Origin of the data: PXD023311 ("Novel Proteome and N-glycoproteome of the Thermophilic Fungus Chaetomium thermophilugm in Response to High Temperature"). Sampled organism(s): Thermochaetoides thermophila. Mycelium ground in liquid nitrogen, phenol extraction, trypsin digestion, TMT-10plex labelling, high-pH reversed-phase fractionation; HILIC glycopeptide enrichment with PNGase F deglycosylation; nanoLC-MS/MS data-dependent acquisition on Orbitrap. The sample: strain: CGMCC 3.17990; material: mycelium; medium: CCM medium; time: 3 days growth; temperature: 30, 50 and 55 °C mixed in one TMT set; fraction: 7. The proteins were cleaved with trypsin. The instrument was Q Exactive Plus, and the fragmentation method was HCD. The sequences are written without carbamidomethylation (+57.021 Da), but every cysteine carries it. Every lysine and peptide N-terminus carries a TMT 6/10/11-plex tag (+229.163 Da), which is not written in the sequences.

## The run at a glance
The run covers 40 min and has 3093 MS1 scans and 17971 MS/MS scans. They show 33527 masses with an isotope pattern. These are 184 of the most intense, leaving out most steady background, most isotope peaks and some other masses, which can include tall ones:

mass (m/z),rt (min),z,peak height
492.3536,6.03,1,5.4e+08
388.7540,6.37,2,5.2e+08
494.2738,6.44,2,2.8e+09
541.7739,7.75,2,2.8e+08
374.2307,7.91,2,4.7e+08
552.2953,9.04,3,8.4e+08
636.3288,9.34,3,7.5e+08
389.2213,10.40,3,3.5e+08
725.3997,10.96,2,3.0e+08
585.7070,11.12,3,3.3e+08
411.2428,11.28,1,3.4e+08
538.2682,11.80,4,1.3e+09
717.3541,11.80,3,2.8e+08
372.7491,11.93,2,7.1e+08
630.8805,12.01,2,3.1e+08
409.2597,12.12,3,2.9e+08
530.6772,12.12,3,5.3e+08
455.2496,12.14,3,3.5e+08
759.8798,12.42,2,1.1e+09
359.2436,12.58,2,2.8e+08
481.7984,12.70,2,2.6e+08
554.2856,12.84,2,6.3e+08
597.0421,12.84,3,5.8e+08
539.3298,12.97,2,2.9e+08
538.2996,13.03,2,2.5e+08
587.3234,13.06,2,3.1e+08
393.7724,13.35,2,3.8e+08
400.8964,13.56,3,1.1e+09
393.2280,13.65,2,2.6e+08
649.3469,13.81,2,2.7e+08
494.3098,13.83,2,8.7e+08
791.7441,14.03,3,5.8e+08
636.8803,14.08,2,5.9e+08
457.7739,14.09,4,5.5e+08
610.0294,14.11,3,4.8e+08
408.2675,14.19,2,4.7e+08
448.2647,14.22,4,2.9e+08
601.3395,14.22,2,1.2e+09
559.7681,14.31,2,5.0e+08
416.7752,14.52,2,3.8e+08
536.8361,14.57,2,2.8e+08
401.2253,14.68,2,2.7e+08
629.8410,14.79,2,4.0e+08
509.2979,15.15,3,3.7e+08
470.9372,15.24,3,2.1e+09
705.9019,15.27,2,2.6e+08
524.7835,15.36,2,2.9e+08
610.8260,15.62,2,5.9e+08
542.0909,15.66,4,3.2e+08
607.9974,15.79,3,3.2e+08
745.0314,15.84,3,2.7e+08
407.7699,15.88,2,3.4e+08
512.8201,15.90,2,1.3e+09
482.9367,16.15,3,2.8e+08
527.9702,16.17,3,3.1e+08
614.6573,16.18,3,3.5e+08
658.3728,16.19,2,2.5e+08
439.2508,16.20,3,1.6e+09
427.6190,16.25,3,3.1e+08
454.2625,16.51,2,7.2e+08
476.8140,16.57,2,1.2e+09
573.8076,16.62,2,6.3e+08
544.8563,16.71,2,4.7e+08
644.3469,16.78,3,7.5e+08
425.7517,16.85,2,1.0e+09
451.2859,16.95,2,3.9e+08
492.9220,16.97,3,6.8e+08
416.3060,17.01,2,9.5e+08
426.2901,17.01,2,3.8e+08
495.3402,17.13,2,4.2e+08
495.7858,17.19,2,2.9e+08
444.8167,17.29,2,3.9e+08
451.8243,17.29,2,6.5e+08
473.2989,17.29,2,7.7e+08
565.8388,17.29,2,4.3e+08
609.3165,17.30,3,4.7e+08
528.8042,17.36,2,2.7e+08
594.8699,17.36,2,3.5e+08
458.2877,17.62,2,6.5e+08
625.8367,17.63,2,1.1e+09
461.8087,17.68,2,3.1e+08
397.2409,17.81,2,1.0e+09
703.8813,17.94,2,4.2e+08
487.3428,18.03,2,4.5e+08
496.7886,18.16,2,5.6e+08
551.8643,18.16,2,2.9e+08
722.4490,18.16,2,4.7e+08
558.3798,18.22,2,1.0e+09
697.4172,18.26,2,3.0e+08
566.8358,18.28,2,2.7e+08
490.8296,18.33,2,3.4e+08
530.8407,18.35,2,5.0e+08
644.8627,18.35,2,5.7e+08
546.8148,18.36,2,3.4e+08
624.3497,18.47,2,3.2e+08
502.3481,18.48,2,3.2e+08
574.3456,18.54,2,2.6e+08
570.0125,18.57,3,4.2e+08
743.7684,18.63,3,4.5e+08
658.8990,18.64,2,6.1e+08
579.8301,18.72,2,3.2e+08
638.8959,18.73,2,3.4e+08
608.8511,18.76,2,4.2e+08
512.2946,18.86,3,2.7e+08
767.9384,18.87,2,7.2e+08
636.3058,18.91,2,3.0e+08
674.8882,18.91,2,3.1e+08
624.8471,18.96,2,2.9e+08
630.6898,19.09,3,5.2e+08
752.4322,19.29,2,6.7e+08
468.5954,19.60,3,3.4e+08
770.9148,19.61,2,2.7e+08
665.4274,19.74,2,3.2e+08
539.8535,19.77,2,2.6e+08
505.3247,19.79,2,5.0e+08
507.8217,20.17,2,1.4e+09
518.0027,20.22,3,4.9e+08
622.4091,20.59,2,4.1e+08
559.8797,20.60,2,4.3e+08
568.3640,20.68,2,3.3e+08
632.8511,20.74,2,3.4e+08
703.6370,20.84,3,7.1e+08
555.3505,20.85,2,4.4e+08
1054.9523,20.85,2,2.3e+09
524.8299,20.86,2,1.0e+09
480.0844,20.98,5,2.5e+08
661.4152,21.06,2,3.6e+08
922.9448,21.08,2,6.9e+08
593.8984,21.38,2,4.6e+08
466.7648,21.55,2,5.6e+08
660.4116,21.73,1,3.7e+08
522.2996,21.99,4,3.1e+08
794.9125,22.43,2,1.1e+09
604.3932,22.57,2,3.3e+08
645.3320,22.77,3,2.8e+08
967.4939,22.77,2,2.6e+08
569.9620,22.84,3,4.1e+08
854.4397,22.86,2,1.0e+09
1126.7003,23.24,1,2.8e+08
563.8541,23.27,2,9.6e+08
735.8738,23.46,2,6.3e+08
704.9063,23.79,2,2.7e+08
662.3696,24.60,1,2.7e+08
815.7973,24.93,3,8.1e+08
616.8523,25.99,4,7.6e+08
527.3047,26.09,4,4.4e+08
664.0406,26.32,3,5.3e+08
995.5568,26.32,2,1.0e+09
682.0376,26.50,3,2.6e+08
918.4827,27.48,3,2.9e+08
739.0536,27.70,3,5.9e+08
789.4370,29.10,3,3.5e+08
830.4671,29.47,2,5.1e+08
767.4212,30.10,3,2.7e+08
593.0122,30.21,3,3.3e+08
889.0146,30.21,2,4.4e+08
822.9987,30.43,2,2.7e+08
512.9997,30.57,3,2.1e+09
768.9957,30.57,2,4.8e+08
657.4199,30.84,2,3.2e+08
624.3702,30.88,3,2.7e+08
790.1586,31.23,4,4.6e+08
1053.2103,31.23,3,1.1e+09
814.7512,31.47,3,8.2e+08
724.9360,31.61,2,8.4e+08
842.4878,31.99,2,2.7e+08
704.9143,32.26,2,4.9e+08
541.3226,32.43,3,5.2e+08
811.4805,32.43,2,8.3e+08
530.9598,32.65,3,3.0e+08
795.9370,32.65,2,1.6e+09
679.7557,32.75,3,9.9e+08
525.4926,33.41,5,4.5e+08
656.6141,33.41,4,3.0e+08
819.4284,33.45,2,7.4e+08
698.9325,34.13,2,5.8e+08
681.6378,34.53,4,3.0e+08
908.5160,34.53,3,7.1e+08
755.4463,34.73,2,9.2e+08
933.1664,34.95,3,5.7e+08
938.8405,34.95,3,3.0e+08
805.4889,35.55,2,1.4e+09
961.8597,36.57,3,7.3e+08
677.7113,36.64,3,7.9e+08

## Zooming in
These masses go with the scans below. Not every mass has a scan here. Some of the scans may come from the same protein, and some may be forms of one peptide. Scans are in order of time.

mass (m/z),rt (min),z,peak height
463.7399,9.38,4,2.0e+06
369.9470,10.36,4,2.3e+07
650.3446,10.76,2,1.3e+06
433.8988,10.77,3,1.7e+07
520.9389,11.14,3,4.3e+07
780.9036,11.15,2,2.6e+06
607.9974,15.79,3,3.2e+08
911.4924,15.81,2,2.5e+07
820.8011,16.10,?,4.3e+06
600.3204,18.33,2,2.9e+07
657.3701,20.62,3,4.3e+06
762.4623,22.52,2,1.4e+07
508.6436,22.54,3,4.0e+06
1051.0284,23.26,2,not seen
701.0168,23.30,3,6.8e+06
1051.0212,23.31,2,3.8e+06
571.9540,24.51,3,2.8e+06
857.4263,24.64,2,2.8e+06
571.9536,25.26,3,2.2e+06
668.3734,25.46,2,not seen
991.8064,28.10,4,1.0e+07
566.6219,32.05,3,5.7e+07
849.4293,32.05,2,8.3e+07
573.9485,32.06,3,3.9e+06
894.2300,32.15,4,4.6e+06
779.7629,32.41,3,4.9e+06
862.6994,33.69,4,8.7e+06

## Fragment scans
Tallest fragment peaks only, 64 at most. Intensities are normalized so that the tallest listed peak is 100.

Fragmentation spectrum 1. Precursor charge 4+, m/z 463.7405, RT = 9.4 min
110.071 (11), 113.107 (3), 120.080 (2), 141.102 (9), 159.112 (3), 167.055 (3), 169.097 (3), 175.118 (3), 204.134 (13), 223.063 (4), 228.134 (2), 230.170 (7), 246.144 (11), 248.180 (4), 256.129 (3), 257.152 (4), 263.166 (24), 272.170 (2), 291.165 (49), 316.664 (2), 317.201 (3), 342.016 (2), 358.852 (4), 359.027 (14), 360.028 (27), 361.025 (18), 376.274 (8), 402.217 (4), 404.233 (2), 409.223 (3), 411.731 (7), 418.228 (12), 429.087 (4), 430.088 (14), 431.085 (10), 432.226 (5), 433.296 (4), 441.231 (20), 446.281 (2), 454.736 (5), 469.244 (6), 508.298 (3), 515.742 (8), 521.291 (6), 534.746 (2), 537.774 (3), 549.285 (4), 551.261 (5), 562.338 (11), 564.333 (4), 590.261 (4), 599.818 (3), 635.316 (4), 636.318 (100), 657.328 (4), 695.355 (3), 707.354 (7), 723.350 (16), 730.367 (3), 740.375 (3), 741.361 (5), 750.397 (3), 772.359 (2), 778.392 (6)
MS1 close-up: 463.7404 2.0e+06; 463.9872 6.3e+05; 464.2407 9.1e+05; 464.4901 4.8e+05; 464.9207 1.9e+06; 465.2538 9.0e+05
Assignments:
110.07 imm. H
120.08 imm. F
175.12 y1
230.17 tag ion
263.17 y4^2
272.17 y2
317.20 a1
358.85 y9^3
402.22 b2
411.73 y7^2
469.24 y8^2
508.30 y4-NH3
515.74 b8^2
521.29 a3
537.77 y9^2
549.29 b3
551.26 b9^2
707.35 b5
750.40 a6
778.39 b6
Sequence: DGFTGAHDAPEPRPR
Match confidence: fairly high, 90%

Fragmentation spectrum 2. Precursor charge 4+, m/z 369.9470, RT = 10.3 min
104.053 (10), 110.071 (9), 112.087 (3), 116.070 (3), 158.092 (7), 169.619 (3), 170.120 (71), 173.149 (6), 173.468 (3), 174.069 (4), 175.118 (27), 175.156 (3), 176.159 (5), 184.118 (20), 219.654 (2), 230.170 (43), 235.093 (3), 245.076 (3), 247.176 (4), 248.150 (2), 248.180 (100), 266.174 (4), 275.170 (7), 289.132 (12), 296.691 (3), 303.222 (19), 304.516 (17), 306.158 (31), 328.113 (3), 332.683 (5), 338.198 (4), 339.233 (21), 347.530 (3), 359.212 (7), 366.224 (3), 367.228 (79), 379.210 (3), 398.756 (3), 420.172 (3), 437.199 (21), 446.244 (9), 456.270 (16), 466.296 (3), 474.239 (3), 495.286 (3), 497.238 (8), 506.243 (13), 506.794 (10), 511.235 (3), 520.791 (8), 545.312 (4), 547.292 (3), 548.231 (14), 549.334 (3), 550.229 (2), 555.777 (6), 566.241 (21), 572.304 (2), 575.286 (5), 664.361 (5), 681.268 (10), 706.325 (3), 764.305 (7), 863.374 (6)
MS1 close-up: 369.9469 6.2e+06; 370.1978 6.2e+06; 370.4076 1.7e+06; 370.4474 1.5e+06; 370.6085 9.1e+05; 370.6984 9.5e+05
Assignments: none
Sequence: not identified

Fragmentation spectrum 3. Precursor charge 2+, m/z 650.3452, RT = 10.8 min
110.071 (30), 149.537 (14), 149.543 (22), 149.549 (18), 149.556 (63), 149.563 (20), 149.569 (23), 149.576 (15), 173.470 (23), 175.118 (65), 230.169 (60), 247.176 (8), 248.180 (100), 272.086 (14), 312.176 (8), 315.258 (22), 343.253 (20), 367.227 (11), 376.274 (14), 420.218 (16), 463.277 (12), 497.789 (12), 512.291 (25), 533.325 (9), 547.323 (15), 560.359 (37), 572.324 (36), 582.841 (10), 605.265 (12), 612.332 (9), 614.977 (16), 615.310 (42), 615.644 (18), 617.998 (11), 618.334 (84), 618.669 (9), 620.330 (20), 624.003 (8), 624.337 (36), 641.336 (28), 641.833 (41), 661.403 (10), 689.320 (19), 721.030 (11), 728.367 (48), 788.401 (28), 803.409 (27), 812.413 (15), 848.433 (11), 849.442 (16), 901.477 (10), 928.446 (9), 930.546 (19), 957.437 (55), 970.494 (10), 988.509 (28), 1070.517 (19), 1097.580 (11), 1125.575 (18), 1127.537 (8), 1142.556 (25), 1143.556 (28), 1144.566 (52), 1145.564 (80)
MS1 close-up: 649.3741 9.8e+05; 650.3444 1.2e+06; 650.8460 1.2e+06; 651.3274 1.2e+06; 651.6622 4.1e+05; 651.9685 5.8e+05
Assignments:
110.07 imm. H
175.12 y1
230.17 tag ion
312.18 y2
315.26 a1
343.25 b1
512.29 y4
572.32 b4
641.34 y5
641.83 p-NH3^2
728.37 y6
788.40 b6
901.48 b7
957.44 y9
970.49 b8-H2O
988.51 b8
1097.58 a9
1125.58 b9
Sequence: IGGDSELSHR
Match confidence: high, 99%

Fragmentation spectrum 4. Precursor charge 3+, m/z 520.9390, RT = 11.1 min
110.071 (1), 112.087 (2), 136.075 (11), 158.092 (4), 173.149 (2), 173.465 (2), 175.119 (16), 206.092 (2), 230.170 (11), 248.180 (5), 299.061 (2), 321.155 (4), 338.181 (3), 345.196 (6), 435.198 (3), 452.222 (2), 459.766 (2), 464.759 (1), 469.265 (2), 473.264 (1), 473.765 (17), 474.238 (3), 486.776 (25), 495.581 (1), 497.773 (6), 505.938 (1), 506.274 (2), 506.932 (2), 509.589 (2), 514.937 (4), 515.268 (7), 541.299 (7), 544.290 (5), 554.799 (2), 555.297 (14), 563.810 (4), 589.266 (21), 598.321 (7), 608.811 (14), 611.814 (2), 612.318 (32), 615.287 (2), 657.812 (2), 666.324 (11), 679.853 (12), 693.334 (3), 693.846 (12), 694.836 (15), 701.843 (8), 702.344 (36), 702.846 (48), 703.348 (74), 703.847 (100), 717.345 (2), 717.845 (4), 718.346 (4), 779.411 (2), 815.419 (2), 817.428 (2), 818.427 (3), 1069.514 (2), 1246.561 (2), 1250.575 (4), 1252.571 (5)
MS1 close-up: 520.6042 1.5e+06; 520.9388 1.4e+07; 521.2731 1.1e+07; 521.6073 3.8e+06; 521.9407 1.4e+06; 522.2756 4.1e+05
Assignments:
112.09 imm. R-NH3
136.08 imm. Y
158.09 y1-NH3
175.12 y1
230.17 tag ion
321.16 y2-NH3
338.18 y2
345.20 b1
435.20 y3-NH3
452.22 y3
464.76 b4-H2O^2
473.77 b4^2
474.24 b2
486.78 y5^2
514.94 p-H2O^3
515.27 p-NH3^3
544.29 y6^2
555.30 b5^2
589.27 b3
608.81 y7^2
612.32 b6^2
615.29 y4
693.85 b7^2
Sequence: DEDKYNYR
Match confidence: high, 99%

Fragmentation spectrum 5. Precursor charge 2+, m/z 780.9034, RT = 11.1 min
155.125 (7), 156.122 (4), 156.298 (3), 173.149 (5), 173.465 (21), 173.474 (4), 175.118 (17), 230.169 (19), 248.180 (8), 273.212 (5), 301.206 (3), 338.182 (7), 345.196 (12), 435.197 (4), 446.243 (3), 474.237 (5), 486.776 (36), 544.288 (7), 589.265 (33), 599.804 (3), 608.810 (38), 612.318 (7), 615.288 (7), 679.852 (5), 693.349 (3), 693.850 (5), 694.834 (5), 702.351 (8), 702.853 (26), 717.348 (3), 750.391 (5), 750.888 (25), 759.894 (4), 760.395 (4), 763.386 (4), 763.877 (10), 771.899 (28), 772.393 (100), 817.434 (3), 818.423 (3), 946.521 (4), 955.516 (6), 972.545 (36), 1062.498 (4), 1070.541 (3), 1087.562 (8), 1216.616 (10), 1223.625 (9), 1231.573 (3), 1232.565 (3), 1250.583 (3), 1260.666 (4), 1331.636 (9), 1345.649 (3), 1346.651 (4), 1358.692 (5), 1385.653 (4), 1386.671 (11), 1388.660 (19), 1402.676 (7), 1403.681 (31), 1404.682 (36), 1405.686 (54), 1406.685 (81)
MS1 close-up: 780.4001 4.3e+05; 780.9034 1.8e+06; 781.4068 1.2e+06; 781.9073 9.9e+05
Same neutral mass as scan 4, at another charge and at about the same time. Recurring here: scan 4's b6^2, b7^2, y1, y2, y4, y5^2, y6^2 and y7^2.
Assignments:
175.12 y1
230.17 tag ion
338.18 y2
345.20 b1
435.20 y3-NH3
446.24 a2
474.24 b2
486.78 y5^2
544.29 y6^2
589.27 b3
599.80 y7-H2O^2
608.81 y7^2
612.32 b6^2
615.29 y4
693.85 b7^2
750.39 internal DKYN
771.90 p-H2O^2
772.39 p-NH3^2
946.52 b4
955.52 y5-NH3
972.55 y5
1070.54 y6-NH3
1087.56 y6
1216.62 y7
1223.63 b6
Sequence: DEDKYNYR
Match confidence: high, 99%

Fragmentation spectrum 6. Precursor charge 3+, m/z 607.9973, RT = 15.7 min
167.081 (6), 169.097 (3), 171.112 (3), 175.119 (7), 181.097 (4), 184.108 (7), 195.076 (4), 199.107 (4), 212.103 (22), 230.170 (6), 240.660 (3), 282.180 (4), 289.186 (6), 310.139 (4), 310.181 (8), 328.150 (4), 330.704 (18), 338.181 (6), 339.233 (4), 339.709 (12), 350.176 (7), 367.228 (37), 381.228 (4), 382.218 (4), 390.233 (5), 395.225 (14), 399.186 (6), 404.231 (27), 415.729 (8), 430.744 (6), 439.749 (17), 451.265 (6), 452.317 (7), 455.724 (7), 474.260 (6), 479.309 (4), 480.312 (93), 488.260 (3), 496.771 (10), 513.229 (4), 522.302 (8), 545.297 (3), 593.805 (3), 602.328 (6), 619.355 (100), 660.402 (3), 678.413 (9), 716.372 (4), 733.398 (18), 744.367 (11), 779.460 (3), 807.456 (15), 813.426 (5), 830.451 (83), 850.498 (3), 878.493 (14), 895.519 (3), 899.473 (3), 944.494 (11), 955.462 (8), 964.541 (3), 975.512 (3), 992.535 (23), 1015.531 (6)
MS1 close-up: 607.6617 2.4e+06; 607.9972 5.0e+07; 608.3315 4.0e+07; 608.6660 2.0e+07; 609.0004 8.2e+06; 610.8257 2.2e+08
Assignments:
169.10 internal PA
171.11 internal PT-CO
175.12 y1
181.10 internal PT-H2O
184.11 internal NP-CO
199.11 internal PT
212.10 internal NP
230.17 tag ion
240.66 b2^2
282.18 internal PAL
289.19 b3^2
310.14 internal PTE-H2O
310.18 y5^2
328.15 internal PTE
330.70 b4-H2O^2
338.18 y2
339.23 a1
339.71 b4^2
367.23 b1
395.23 b5-H2O^2
399.19 internal PTEA
404.23 b5^2
415.73 y7^2
430.74 b6-H2O^2
439.75 b6^2
451.27 y3
452.32 a2
480.31 b2
488.26 b7-NH3^2
496.77 b7^2
513.23 internal PTEAN
522.30 y4
545.30 b8^2
593.81 b9-NH3^2
619.36 y5
660.40 b4-H2O
678.41 b4
716.37 y6-NH3
733.40 y6
779.46 a5
807.46 b5
813.43 y7-NH3
830.45 y7
850.50 a6
878.49 b6
944.49 y8
964.54 a7
975.51 b7-NH3
992.54 b7
1015.53 y9
Sequence: HLPTEANPNPALYR
Match confidence: high, 99%

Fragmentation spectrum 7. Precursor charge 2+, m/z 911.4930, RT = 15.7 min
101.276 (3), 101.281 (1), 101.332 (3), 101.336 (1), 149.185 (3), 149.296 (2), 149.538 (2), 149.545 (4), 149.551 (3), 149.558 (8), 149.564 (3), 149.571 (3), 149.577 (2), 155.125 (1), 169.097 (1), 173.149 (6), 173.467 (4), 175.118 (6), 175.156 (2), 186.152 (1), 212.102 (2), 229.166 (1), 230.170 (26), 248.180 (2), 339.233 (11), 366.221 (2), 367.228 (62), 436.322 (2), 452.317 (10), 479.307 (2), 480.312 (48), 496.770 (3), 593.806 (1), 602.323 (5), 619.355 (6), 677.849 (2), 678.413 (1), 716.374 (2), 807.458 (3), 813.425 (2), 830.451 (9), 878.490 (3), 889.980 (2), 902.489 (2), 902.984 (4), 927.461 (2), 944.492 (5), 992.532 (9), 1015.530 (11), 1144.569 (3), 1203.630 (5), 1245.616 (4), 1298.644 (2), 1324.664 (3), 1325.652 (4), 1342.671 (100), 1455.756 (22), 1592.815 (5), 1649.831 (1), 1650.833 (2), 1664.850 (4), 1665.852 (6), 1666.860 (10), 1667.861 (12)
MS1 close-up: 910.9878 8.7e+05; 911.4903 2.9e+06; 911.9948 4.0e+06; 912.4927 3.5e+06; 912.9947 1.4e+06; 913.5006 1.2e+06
The same neutral mass as scan 6, in a different charge state and at about the same time. The peaks in common include that scan's b6, b7, b7^2, y1, y5, y7, y8 and y9.
Assignments:
169.10 internal PA
175.12 y1
212.10 internal NP
230.17 tag ion
339.23 a1
367.23 b1
452.32 a2
480.31 b2
496.77 b7^2
593.81 b9-NH3^2
602.32 b9^2
619.36 y5
677.85 b11-NH3^2
678.41 b4
716.37 y6-NH3
807.46 b5
813.43 y7-NH3
830.45 y7
878.49 b6
902.49 p-H2O^2
902.98 p-NH3^2
927.46 y8-NH3
944.49 y8
992.53 b7
1015.53 y9
1144.57 y10
1203.63 b9
1245.62 y11
1324.66 y12-H2O
1325.65 y12-NH3
1342.67 y12
1455.76 y13
Sequence: HLPTEANPNPALYR
Match confidence: high, 99%

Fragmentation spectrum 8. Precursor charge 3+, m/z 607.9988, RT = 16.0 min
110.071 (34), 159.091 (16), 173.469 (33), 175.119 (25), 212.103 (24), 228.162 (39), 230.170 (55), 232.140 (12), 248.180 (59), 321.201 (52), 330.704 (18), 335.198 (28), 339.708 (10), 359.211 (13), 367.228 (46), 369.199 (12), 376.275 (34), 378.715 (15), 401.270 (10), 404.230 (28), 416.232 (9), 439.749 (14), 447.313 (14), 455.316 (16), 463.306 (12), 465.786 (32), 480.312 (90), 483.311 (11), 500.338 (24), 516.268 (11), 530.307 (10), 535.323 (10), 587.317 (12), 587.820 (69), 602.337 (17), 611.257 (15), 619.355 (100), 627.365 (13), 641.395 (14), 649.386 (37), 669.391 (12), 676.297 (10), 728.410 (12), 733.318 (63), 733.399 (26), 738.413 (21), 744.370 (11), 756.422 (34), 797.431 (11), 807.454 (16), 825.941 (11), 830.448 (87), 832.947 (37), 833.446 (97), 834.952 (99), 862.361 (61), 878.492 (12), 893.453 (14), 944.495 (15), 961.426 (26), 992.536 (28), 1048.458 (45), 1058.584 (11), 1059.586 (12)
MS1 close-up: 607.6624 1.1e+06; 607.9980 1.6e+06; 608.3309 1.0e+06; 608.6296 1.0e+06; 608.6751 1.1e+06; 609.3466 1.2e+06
The same neutral mass as scan 7, at another charge and at about the same time. Shared peaks include that scan's b2, b5, b6, b7, y1, y5, y7 and y8.
Assignments:
110.07 imm. H
175.12 y1
230.17 tag ion
330.70 b4-H2O^2
339.71 b4^2
367.23 b1
404.23 b5^2
439.75 b6^2
480.31 b2
619.36 y5
733.40 y6
807.45 b5
830.45 y7
878.49 b6
944.50 y8
992.54 b7
Sequence: HLPTEANPNPALYR
Match confidence: high, 99%

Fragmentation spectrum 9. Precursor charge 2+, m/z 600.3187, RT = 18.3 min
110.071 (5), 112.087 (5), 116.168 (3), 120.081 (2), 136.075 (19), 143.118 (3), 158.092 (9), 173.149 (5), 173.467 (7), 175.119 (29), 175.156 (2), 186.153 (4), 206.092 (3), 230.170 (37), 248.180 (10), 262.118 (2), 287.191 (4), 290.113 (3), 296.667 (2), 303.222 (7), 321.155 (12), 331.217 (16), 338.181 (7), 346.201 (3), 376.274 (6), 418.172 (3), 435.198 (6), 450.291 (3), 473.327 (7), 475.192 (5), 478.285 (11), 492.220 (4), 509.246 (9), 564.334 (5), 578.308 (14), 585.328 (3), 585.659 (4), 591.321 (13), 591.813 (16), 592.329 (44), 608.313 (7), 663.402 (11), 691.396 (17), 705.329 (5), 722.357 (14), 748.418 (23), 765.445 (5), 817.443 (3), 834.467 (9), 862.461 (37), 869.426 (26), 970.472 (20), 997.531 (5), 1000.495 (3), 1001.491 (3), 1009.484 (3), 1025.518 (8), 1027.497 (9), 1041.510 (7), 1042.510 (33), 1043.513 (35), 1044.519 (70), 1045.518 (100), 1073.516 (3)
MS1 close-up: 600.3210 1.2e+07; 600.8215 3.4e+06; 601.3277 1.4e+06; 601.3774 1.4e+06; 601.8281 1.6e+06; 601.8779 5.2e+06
Assignments:
112.09 imm. R-NH3
120.08 imm. F
136.08 imm. Y
158.09 y1-NH3
175.12 y1
230.17 tag ion
262.12 internal FN
303.22 a1
321.16 y2-NH3
331.22 b1
338.18 y2
435.20 y3-NH3
450.29 a2
478.29 b2
492.22 y4-NH3
509.25 y4
564.33 a3
591.32 p-H2O^2
591.81 p-NH3^2
592.33 b3
608.31 y5
663.40 a4
691.40 b4
705.33 y6-NH3
722.36 y6
748.42 b5
834.47 a6
862.46 b6
869.43 y7
997.53 a7
1025.52 b7
Sequence: TFNVGNYR
Match confidence: high, 99%

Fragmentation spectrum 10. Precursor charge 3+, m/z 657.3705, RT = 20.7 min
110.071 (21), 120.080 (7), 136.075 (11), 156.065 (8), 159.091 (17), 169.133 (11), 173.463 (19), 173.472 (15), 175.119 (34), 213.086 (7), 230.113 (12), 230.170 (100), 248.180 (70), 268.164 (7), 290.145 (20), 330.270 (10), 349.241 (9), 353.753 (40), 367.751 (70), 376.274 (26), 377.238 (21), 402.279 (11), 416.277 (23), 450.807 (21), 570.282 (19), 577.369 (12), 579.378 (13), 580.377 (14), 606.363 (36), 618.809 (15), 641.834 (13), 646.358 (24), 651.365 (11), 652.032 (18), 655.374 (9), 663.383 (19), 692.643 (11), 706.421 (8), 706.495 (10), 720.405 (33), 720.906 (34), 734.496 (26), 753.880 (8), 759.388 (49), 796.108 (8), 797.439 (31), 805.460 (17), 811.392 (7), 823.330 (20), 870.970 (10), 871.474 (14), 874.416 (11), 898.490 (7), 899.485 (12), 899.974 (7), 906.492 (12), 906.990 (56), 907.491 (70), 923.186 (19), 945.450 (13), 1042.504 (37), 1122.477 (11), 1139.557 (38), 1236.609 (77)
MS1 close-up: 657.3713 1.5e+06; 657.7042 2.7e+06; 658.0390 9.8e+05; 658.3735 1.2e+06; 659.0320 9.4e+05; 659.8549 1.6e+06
Assignments:
120.08 imm. F
159.09 imm. W
175.12 y1
230.17 tag ion
349.24 a1
367.75 b2^2
377.24 b1
416.28 b3^2
570.28 y10^2
606.36 b7^2
618.81 y11^2
651.37 p-H2O^3
663.38 b8^2
706.50 a2
720.41 b9^2
720.91 b9^2 isotope
734.50 b2
759.39 y6
797.44 y12^2
805.46 b11^2
874.42 y7
898.49 b12^2
945.45 y8
1042.50 y9
1139.56 y10
1236.61 y11
Sequence: FKPPPADNNIGWR
Match confidence: high, 99%

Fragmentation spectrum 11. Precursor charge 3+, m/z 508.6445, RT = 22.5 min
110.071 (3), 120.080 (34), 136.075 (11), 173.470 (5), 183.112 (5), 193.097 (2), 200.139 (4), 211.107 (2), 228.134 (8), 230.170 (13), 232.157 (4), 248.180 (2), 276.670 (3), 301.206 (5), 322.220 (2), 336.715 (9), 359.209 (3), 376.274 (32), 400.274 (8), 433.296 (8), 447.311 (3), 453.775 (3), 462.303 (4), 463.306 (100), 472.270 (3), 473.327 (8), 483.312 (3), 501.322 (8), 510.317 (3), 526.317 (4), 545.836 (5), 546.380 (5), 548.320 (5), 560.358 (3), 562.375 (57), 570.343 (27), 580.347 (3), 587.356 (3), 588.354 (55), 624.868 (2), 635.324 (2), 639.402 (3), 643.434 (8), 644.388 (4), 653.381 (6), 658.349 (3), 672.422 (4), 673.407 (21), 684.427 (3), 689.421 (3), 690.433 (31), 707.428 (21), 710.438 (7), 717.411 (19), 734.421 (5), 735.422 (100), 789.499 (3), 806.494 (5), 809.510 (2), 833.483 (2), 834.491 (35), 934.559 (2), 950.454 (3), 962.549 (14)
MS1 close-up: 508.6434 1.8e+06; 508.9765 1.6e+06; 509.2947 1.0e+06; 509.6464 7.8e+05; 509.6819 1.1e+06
Assignments:
120.08 imm. F
200.14 internal VQ-CO
228.13 internal VQ
230.17 tag ion
232.16 y2^2
301.21 b1
336.72 y4-H2O^2
376.27 y1
400.27 b2
463.31 y2
473.33 a3
483.31 b3-H2O
501.32 b3
560.36 a4
562.38 y3
570.34 b4-H2O
588.35 b4
672.42 y4-H2O
673.41 y4-NH3
690.43 y4
707.43 a5
717.41 b5-H2O
735.42 b5
789.50 y5
806.49 a6
834.49 b6
934.56 a7
962.55 b7
Sequence: AVTSFVQVSK
Match confidence: high, 99%

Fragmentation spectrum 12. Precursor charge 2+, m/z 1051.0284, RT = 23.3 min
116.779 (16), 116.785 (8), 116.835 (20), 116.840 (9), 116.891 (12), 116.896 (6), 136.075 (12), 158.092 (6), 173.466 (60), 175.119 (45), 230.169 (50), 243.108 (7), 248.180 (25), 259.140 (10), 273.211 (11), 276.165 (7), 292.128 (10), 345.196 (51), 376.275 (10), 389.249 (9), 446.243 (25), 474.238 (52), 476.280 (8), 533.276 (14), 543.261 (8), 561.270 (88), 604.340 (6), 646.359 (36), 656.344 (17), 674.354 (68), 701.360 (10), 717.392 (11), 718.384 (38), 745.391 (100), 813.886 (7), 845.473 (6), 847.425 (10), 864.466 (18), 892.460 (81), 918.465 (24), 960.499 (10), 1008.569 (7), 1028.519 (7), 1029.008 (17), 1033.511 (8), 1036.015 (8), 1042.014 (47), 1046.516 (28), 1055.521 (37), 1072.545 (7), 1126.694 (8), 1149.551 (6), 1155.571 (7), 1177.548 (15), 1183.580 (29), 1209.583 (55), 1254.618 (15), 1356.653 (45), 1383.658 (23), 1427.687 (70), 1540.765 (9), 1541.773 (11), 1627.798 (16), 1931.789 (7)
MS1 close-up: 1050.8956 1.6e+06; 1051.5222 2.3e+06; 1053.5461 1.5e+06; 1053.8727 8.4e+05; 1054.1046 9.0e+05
Assignments:
136.08 imm. Y
158.09 y1-NH3
175.12 y1
230.17 tag ion
243.11 internal NQ
259.14 y2-NH3
276.17 y2
292.13 internal YQ
345.20 b1
389.25 y3
446.24 a2
474.24 b2
476.28 y4
533.28 a3
543.26 b3-H2O
561.27 b3
604.34 y5
646.36 a4
656.34 b4-H2O
674.35 b4
701.36 y6-NH3
717.39 a5
718.38 y6
745.39 b5
847.43 y7
864.47 a6
892.46 b6
918.47 y8
1028.52 y9-H2O
1042.01 p-H2O^2
1046.52 y9
1055.52 b7
1183.58 b8
1209.58 y10
1254.62 b9
1356.65 y11
1383.66 b10
1427.69 y12
1540.77 y13
1541.77 y13 isotope
1627.80 y14
Sequence: DESIAFYQAENQSLTR
Match confidence: fairly high, 90%

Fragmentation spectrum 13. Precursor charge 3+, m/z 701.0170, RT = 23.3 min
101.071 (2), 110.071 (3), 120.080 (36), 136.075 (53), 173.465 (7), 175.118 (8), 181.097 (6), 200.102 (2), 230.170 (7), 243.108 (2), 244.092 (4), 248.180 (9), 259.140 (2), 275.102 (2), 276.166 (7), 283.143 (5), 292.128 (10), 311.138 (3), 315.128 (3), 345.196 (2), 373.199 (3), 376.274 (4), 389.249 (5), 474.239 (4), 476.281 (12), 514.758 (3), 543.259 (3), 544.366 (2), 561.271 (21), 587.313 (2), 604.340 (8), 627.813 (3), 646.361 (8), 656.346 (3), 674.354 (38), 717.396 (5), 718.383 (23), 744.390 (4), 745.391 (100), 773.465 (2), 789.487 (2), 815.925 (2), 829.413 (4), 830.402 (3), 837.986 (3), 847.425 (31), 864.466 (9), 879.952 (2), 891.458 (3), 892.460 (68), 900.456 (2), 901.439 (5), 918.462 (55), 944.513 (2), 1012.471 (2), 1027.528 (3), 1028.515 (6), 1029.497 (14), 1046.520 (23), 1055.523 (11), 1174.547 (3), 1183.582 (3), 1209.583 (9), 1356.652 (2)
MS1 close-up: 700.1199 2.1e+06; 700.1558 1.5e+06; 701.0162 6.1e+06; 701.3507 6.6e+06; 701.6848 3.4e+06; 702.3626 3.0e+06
Same neutral mass as scan 12, at another charge and at about the same time. Shared peaks include that scan's y4, y5, y6, y7, y8, y9, y10 and y11.
Assignments:
101.07 imm. Q
120.08 imm. F
136.08 imm. Y
175.12 y1
200.10 internal QA
230.17 tag ion
243.11 internal NQ
244.09 internal EN
259.14 y2-NH3
276.17 y2
283.14 internal FY-CO
292.13 internal YQ
311.14 internal FY
315.13 internal AEN
345.20 b1
389.25 y3
474.24 b2
476.28 y4
514.76 y9-H2O^2
543.26 b3-H2O
561.27 b3
587.31 y5-NH3
604.34 y5
646.36 a4
656.35 b4-H2O
674.35 b4
717.40 a5
718.38 y6
745.39 b5
829.41 y7-H2O
830.40 y7-NH3
847.43 y7
864.47 a6
892.46 b6
900.46 y8-H2O
901.44 y8-NH3
918.46 y8
1027.53 a7
1028.52 y9-H2O
1029.50 y9-NH3
1046.52 y9
1055.52 b7
1183.58 b8
1209.58 y10
1356.65 y11
Sequence: DESIAFYQAENQSLTR
Match confidence: high, 99%

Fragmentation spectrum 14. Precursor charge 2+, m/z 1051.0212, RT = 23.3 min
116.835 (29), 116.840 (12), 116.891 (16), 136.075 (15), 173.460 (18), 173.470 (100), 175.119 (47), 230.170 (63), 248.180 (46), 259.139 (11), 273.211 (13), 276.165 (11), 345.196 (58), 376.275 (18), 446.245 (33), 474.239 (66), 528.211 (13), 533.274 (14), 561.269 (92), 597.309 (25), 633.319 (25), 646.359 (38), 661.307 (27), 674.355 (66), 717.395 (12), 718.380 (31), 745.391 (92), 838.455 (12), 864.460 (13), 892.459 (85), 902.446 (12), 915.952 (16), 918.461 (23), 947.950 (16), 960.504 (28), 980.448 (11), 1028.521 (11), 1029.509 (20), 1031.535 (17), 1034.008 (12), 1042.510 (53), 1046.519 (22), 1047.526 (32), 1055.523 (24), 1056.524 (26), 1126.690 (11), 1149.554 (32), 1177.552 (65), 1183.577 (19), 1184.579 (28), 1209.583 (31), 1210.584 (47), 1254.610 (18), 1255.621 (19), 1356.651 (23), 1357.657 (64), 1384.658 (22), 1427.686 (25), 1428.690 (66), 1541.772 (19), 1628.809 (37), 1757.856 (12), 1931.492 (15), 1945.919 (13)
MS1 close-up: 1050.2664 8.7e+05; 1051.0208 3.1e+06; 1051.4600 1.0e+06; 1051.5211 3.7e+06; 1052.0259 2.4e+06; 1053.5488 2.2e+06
The same neutral mass as scan 13, at another charge and at about the same time. The peaks in common include that scan's b8, y1, y2, y6, y8, y9, y10 and y11.
Assignments:
136.08 imm. Y
175.12 y1
230.17 tag ion
259.14 y2-NH3
276.17 y2
345.20 b1
446.25 a2
474.24 b2
533.27 a3
561.27 b3
646.36 a4
674.36 b4
717.40 a5
718.38 y6
745.39 b5
864.46 a6
892.46 b6
918.46 y8
1042.51 p-NH3^2
1046.52 y9
1055.52 b7
1056.52 b7 isotope
1183.58 b8
1209.58 y10
1254.61 b9
1255.62 b9 isotope
1356.65 y11
1427.69 y12
Sequence: DESIAFYQAENQSLTR
Match confidence: high, 99%

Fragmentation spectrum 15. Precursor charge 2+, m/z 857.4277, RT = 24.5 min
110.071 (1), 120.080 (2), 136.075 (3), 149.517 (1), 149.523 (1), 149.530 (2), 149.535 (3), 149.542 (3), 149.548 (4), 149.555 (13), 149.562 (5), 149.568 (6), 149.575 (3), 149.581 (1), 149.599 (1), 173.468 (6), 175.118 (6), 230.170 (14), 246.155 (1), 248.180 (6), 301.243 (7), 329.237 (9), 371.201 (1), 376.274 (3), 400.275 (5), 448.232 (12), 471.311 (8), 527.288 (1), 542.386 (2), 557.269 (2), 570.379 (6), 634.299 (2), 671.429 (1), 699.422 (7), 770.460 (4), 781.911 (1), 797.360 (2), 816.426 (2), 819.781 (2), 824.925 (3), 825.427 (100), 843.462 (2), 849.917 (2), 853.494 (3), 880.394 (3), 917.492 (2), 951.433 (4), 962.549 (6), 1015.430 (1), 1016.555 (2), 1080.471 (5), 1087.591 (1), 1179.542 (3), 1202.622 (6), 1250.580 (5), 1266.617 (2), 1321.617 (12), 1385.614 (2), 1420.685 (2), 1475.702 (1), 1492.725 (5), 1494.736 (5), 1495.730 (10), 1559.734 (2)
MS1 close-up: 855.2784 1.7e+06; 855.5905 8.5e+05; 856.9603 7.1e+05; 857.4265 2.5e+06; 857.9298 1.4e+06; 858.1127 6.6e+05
Assignments:
136.08 imm. Y
175.12 y1
230.17 tag ion
246.16 y2
301.24 a1
329.24 b1
400.28 b2
448.23 y4
471.31 b3
542.39 a4
570.38 b4
634.30 y6
671.43 a5
699.42 b5
770.46 b6
797.36 y7
825.43 p-CH4SO^2
853.49 b7-CH4SO
880.39 y8-CH4SO
917.49 b7
951.43 y9-CH4SO
1015.43 y9
1016.56 b8-CH4SO
1080.47 y10-CH4SO
1087.59 b9-CH4SO
1179.54 y11-CH4SO
1202.62 b10-CH4SO
1250.58 y12-CH4SO
1266.62 b10
1321.62 y13-CH4SO
1385.61 y13
Sequence: VAAVEAM[Oxidation]YADMAAR
Match confidence: high, 99%

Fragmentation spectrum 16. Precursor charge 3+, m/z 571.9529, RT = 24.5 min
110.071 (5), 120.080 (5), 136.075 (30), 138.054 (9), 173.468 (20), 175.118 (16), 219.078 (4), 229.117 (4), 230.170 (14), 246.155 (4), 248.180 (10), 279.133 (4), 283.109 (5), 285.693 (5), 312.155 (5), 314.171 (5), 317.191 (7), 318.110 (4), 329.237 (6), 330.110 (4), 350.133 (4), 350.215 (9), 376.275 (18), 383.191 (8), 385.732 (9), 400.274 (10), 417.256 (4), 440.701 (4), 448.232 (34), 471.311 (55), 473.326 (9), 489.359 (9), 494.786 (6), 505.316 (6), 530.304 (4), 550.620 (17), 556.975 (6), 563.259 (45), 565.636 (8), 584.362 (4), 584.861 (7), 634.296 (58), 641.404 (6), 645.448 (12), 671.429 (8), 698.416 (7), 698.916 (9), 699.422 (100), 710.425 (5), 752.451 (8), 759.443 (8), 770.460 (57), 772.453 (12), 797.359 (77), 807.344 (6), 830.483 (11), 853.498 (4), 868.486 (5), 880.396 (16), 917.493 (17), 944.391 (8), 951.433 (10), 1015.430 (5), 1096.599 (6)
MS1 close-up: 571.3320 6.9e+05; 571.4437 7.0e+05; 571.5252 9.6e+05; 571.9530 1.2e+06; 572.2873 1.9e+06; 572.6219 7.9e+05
Same neutral mass as scan 15, in a different charge state and at about the same time. Shared peaks include scan 15's b6, b7, y1, y2, y4, y6, y7 and y9.
Assignments:
136.08 imm. Y
175.12 y1
219.08 internal AM[Oxidation]
229.12 internal VE
230.17 tag ion
246.16 y2
317.19 y3
318.11 internal ADM
329.24 b1
350.13 internal YAD
400.27 b2
448.23 y4
471.31 b3
550.62 p-CH4SO^3
563.26 y5
634.30 y6
671.43 a5
699.42 b5
752.45 b6-H2O
770.46 b6
797.36 y7
853.50 b7-CH4SO
880.40 y8-CH4SO
917.49 b7
944.39 y8
951.43 y9-CH4SO
1015.43 y9
Sequence: VAAVEAM[Oxidation]YADMAAR
Match confidence: high, 99%

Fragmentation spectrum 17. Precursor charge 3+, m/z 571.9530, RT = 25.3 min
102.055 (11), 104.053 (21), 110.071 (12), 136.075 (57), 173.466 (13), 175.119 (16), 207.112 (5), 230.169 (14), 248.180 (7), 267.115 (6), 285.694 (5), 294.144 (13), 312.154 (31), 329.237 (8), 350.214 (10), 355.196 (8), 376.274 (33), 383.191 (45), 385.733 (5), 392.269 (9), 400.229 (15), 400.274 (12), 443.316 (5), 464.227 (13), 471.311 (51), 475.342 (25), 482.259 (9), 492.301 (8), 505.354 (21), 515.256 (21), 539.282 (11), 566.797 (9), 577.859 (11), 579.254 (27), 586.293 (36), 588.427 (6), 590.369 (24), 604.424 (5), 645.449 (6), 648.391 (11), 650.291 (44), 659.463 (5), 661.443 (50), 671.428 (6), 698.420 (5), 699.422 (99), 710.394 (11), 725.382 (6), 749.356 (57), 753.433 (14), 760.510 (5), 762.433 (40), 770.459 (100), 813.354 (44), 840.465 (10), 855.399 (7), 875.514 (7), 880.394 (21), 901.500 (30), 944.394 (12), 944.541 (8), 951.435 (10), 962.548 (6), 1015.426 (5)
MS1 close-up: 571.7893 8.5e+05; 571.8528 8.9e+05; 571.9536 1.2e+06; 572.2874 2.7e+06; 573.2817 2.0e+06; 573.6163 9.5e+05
The same precursor as scan 16. A modification may sit on another residue here, which would move the fragments between the two sites. Shared peaks include scan 16's b1, b2, b3, b5, b6, y1, y8 and y9.
Assignments:
102.06 imm. E
104.05 imm. M
136.08 imm. Y
175.12 y1
230.17 tag ion
329.24 b1
400.23 y4-CH4SO
400.27 b2
443.32 a3
464.23 y4
471.31 b3
515.26 y5-CH4SO
579.25 y5
586.29 y6-CH4SO
650.29 y6
671.43 a5
699.42 b5
749.36 y7-CH4SO
770.46 b6
813.35 y7
880.39 y8-CH4SO
901.50 b7
944.39 y8
951.44 y9-CH4SO
1015.43 y9
Sequence: VAAVEAMYADM[Oxidation]AAR
Match confidence: high, 99%

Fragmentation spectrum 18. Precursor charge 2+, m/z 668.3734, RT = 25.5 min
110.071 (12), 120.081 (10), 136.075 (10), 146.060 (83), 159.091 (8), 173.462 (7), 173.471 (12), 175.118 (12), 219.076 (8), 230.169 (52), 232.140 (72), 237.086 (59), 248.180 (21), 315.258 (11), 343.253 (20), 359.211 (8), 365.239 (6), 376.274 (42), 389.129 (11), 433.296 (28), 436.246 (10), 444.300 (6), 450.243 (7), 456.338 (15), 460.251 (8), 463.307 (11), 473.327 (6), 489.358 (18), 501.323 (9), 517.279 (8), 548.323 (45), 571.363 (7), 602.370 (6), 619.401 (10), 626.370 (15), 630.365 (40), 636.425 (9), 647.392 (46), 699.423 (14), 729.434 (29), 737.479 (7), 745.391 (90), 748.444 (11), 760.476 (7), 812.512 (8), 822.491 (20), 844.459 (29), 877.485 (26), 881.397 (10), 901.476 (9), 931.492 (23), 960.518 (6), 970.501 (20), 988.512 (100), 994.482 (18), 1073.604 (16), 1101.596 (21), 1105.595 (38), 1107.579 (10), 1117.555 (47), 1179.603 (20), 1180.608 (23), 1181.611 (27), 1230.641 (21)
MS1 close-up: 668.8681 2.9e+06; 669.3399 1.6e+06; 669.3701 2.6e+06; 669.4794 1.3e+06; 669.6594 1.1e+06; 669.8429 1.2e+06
Assignments: none
Sequence: not identified

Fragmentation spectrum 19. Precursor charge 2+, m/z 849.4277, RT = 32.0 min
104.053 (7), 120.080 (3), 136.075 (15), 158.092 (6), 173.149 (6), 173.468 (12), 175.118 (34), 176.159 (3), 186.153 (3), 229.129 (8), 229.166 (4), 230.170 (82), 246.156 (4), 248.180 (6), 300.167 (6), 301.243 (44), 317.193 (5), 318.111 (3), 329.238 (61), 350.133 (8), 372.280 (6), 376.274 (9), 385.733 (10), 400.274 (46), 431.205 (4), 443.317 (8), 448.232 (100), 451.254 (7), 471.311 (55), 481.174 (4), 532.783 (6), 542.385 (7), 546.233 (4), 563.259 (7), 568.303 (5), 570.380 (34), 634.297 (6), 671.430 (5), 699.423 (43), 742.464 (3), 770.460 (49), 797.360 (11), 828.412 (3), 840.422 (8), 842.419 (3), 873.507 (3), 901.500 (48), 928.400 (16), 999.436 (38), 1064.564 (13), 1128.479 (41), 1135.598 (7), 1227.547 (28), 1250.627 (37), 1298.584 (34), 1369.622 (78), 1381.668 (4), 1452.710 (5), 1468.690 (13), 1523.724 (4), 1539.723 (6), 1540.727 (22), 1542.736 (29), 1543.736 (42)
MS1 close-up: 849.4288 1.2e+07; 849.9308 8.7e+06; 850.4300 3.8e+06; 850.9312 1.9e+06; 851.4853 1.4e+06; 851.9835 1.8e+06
Relative to scan 16, this peptide measures about 16.00 Da lighter. The peaks in common include scan 16's b6, y1, y2, y3, y4, y5, y6 and y7. Shifted by that mass: that scan's b7 to 901.50, y8 to 928.40, y9 to 999.44.
Assignments:
104.05 imm. M
136.08 imm. Y
158.09 y1-NH3
175.12 y1
229.13 y2-NH3
230.17 tag ion
246.16 y2
300.17 y3-NH3
301.24 a1
317.19 y3
318.11 internal ADM
329.24 b1
350.13 internal YAD
372.28 a2
400.27 b2
431.21 y4-NH3
443.32 a3
448.23 y4
471.31 b3
481.17 internal MYAD
542.39 a4
546.23 y5-NH3
563.26 y5
570.38 b4
634.30 y6
671.43 a5
699.42 b5
742.46 a6
770.46 b6
797.36 y7
840.42 p-H2O^2
873.51 a7
901.50 b7
928.40 y8
999.44 y9
1064.56 b8
1128.48 y10
1135.60 b9
1227.55 y11
1250.63 b10
1298.58 y12
1369.62 y13
1381.67 b11
1452.71 b12
Sequence: VAAVEAMYADMAAR
Match confidence: high, 99%

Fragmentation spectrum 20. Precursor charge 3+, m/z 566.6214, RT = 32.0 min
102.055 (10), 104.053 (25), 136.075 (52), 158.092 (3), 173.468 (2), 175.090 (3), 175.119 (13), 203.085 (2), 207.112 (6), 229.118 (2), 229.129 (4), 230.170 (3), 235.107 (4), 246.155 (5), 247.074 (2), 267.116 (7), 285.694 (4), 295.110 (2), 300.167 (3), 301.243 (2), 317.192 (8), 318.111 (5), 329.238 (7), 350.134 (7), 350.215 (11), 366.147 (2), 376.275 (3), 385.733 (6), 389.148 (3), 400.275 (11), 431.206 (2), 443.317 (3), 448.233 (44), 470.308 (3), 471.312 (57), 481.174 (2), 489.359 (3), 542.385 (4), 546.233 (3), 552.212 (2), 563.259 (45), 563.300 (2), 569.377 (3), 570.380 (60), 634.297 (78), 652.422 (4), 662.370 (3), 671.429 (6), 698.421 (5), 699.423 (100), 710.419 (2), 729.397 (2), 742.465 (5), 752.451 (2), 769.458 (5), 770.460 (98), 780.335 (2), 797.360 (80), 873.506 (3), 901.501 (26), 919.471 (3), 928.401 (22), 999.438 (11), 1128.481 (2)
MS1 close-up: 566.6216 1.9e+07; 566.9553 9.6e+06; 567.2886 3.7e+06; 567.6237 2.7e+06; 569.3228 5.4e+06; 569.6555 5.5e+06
The same neutral mass as scan 19, in a different charge state and at about the same time. Shared peaks include that scan's y3, y4, y5, y6, y7, y8, y9 and y10.
Assignments:
102.06 imm. E
104.05 imm. M
136.08 imm. Y
158.09 y1-NH3
175.09 internal AM-CO
175.12 y1
203.09 internal AM
207.11 internal YA-CO
229.12 internal VE
229.13 y2-NH3
230.17 tag ion
235.11 internal YA
246.16 y2
247.07 internal DM
267.12 internal MY-CO
295.11 internal MY
300.17 y3-NH3
301.24 a1
317.19 y3
318.11 internal ADM
329.24 b1
350.13 internal YAD
366.15 internal AMY
389.15 internal ADMA
400.28 b2
431.21 y4-NH3
443.32 a3
448.23 y4
471.31 b3
481.17 internal MYAD
542.39 a4
546.23 y5-NH3
563.26 y5
570.38 b4
634.30 y6
671.43 a5
699.42 b5
742.47 a6
752.45 b6-H2O
770.46 b6
780.34 y7-NH3
797.36 y7
873.51 a7
901.50 b7
928.40 y8
999.44 y9
1128.48 y10
Sequence: VAAVEAMYADMAAR
Match confidence: high, 99%

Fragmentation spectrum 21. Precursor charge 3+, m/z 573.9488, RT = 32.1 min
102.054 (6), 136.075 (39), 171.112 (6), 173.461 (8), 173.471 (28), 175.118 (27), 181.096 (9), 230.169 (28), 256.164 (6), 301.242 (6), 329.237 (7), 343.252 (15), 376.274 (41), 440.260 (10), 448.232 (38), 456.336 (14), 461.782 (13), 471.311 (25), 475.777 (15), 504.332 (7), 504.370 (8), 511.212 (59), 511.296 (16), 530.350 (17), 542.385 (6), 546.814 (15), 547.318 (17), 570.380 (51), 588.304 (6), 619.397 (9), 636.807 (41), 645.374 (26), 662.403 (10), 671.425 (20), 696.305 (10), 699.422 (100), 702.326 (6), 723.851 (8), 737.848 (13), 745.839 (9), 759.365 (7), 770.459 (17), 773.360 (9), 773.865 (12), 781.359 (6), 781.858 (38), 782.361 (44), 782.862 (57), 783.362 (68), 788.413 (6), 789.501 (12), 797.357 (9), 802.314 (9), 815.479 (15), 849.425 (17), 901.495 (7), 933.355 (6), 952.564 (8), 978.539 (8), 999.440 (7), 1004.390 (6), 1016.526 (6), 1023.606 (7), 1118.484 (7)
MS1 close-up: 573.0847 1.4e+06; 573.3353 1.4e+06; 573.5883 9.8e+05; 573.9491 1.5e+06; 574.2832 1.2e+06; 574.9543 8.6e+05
Compared with scan 20, the neutral mass is about 21.98 Da heavier. Shared peaks include that scan's b1, b3, b4, b5, b6, b7, y1 and y4.
Assignments:
102.05 imm. E
136.08 imm. Y
175.12 y1
230.17 tag ion
301.24 a1
329.24 b1
448.23 y4
471.31 b3
511.21 y9^2
542.39 a4
570.38 b4
671.43 a5
696.31 y13^2
699.42 b5
770.46 b6
802.31 y7-NH3
901.50 b7
933.36 y8-NH3
1004.39 y9-NH3
Sequence: VAAVEAMYADMAAR plus a sodium ion in place of a proton (+21.982 Da), site not determined
Match confidence: fairly high, 90%

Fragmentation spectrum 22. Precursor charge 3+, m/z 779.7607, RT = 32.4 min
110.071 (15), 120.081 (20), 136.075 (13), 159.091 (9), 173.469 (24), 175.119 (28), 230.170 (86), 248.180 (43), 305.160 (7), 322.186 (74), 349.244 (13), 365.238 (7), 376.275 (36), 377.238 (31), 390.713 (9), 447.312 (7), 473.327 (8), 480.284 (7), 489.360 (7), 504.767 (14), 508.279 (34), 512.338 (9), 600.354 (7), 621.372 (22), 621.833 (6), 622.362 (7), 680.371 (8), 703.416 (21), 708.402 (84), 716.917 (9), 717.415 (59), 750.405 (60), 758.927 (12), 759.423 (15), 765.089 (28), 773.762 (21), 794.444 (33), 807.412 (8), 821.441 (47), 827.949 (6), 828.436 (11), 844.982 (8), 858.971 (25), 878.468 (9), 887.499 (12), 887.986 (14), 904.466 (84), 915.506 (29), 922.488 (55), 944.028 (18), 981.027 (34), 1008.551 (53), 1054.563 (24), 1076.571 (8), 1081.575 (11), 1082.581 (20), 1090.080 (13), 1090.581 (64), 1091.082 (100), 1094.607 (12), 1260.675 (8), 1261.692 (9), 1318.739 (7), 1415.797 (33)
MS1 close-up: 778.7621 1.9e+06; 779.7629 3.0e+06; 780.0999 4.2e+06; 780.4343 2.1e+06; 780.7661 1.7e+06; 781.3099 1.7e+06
Assignments:
120.08 imm. F
159.09 imm. W
175.12 y1
230.17 tag ion
305.16 y2-NH3
322.19 y2
349.24 a1
377.24 b1
480.28 a2
508.28 b2
512.34 internal PGK
622.36 y8-H2O^2
708.40 y10^2
717.42 b9^2
750.41 b4
758.93 y11^2
759.42 y11^2 isotope
773.76 p-H2O^3
794.44 y12^2
807.41 y6
821.44 b5
858.97 b11^2
887.50 b12^2
904.47 y7
915.51 y14^2
922.49 b6
944.03 b13^2
981.03 y15^2
1008.55 b14^2
1076.57 b8
1318.74 y9
1415.80 y10
Sequence: FMLEATPGKPWGIEFR
Match confidence: high, 99%

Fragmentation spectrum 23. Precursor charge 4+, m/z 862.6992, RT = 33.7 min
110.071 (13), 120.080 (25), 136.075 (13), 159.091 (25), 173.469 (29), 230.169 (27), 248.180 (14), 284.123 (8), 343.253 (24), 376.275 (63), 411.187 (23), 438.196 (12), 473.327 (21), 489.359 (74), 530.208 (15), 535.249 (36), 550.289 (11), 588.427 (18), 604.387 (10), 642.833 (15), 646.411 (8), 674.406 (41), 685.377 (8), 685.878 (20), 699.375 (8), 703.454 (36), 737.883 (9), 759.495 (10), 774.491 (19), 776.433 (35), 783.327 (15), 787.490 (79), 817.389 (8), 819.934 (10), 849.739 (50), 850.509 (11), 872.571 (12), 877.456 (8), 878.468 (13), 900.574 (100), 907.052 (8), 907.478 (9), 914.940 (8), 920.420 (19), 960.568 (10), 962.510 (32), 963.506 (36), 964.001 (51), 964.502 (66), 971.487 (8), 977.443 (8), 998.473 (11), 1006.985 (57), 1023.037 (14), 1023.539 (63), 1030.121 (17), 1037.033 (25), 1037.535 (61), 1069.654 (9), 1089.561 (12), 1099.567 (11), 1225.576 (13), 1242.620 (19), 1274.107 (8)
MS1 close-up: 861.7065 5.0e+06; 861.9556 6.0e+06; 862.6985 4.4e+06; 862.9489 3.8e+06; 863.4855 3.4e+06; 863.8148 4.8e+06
Assignments:
110.07 imm. H
120.08 imm. F
159.09 imm. W
230.17 tag ion
284.12 internal PAD
343.25 b1
376.28 y1
438.20 internal PGPAD
489.36 y2
535.25 internal PPGPAD
550.29 y7^2
604.39 y3
646.41 a4
674.41 b4
759.50 a5
776.43 y5
787.49 b5
817.39 y22^3
849.74 y23^3
900.57 b6
914.94 y15^2
962.51 y6
963.51 y6 isotope
998.47 y17-NH3^2
1006.99 y17^2
1099.57 y7
1225.58 y22^2
1274.11 y23^2
Sequence: LPSFLLPPGPADPSGQGGPEGFHWGDDLK selected as M+1
Match confidence: fairly high, 90%

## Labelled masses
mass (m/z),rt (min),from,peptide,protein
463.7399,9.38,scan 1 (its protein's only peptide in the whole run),DGFTGAHDAPEPRPR,Polyadenylation factor subunit 2 (G0SHB8) (rests on one peptide)
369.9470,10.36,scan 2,unassigned,-
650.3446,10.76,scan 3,IGGDSELSHR,"fructose-2,6-bisphosphate 2-phosphatase (G0RYV0)"
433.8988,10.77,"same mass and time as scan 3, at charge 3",IGGDSELSHR,"fructose-2,6-bisphosphate 2-phosphatase (G0RYV0)"
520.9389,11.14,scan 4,DEDKYNYR,"fructose-2,6-bisphosphate 2-phosphatase (G0RYV0)"
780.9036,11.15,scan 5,DEDKYNYR,"fructose-2,6-bisphosphate 2-phosphatase (G0RYV0)"
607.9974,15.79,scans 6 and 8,HLPTEANPNPALYR,60S ribosomal protein L20 (G0SCE2)
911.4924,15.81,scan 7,HLPTEANPNPALYR,60S ribosomal protein L20 (G0SCE2)
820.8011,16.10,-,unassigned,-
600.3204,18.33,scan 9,TFNVGNYR,"fructose-2,6-bisphosphate 2-phosphatase (G0RYV0)"
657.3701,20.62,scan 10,FKPPPADNNIGWR,Glutamate--cysteine ligase (G0SDN3)
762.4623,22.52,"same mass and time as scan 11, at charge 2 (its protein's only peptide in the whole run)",AVTSFVQVSK,5'-nucleotidase-like protein (G0SFT2) (rests on one peptide)
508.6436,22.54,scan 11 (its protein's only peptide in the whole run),AVTSFVQVSK,5'-nucleotidase-like protein (G0SFT2) (rests on one peptide)
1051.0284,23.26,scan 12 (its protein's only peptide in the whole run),DESIAFYQAENQSLTR,Uncharacterized protein (G0S5V6) (rests on one peptide)
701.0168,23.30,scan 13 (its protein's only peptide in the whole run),DESIAFYQAENQSLTR,Uncharacterized protein (G0S5V6) (rests on one peptide)
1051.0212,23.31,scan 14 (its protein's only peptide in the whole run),DESIAFYQAENQSLTR,Uncharacterized protein (G0S5V6) (rests on one peptide)
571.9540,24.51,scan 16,VAAVEAM[Oxidation]YADMAAR,60S ribosomal protein L20 (G0SCE2)
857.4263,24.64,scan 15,VAAVEAM[Oxidation]YADMAAR,60S ribosomal protein L20 (G0SCE2)
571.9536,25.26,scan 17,VAAVEAMYADM[Oxidation]AAR,60S ribosomal protein L20 (G0SCE2)
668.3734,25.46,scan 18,unassigned,-
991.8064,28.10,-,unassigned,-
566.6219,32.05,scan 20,VAAVEAMYADMAAR,60S ribosomal protein L20 (G0SCE2)
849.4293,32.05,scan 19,VAAVEAMYADMAAR,60S ribosomal protein L20 (G0SCE2)
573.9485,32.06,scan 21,VAAVEAMYADMAAR with a sodium ion in place of a proton (+21.982 Da) (unlocalised),60S ribosomal protein L20 (G0SCE2)
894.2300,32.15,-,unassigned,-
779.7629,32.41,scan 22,FMLEATPGKPWGIEFR,Glutamate--cysteine ligase (G0SDN3)
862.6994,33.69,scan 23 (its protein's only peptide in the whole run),LPSFLLPPGPADPSGQGGPEGFHWGDDLK selected as M+1,Phospholipase/carboxylesterase/thioesterase domain-containing protein (G0SGK4) (rests on one peptide)

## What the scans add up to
- Scans 3, 4, 5 and 9: 3 peptides of fructose-2,6-bisphosphate 2-phosphatase (CTHT_0000660, G0RYV0, Chaetomium thermophilum). These scans cover residues 49-56, 245-254 and 333-340 of its 444 residues.
- Scans 6, 7, 8, 15, 16, 17, 19, 20 and 21: 2 peptides of 60S ribosomal protein L20 (CTHT_0056900, G0SCE2, Chaetomium thermophilum). These scans cover residues 13-26 and 100-113 of its 174 residues.
- Scans 10 and 22: 2 peptides of Glutamate--cysteine ligase (CTHT_0052390, G0SDN3, Chaetomium thermophilum). These scans cover residues 138-153 and 459-471 of its 723 residues.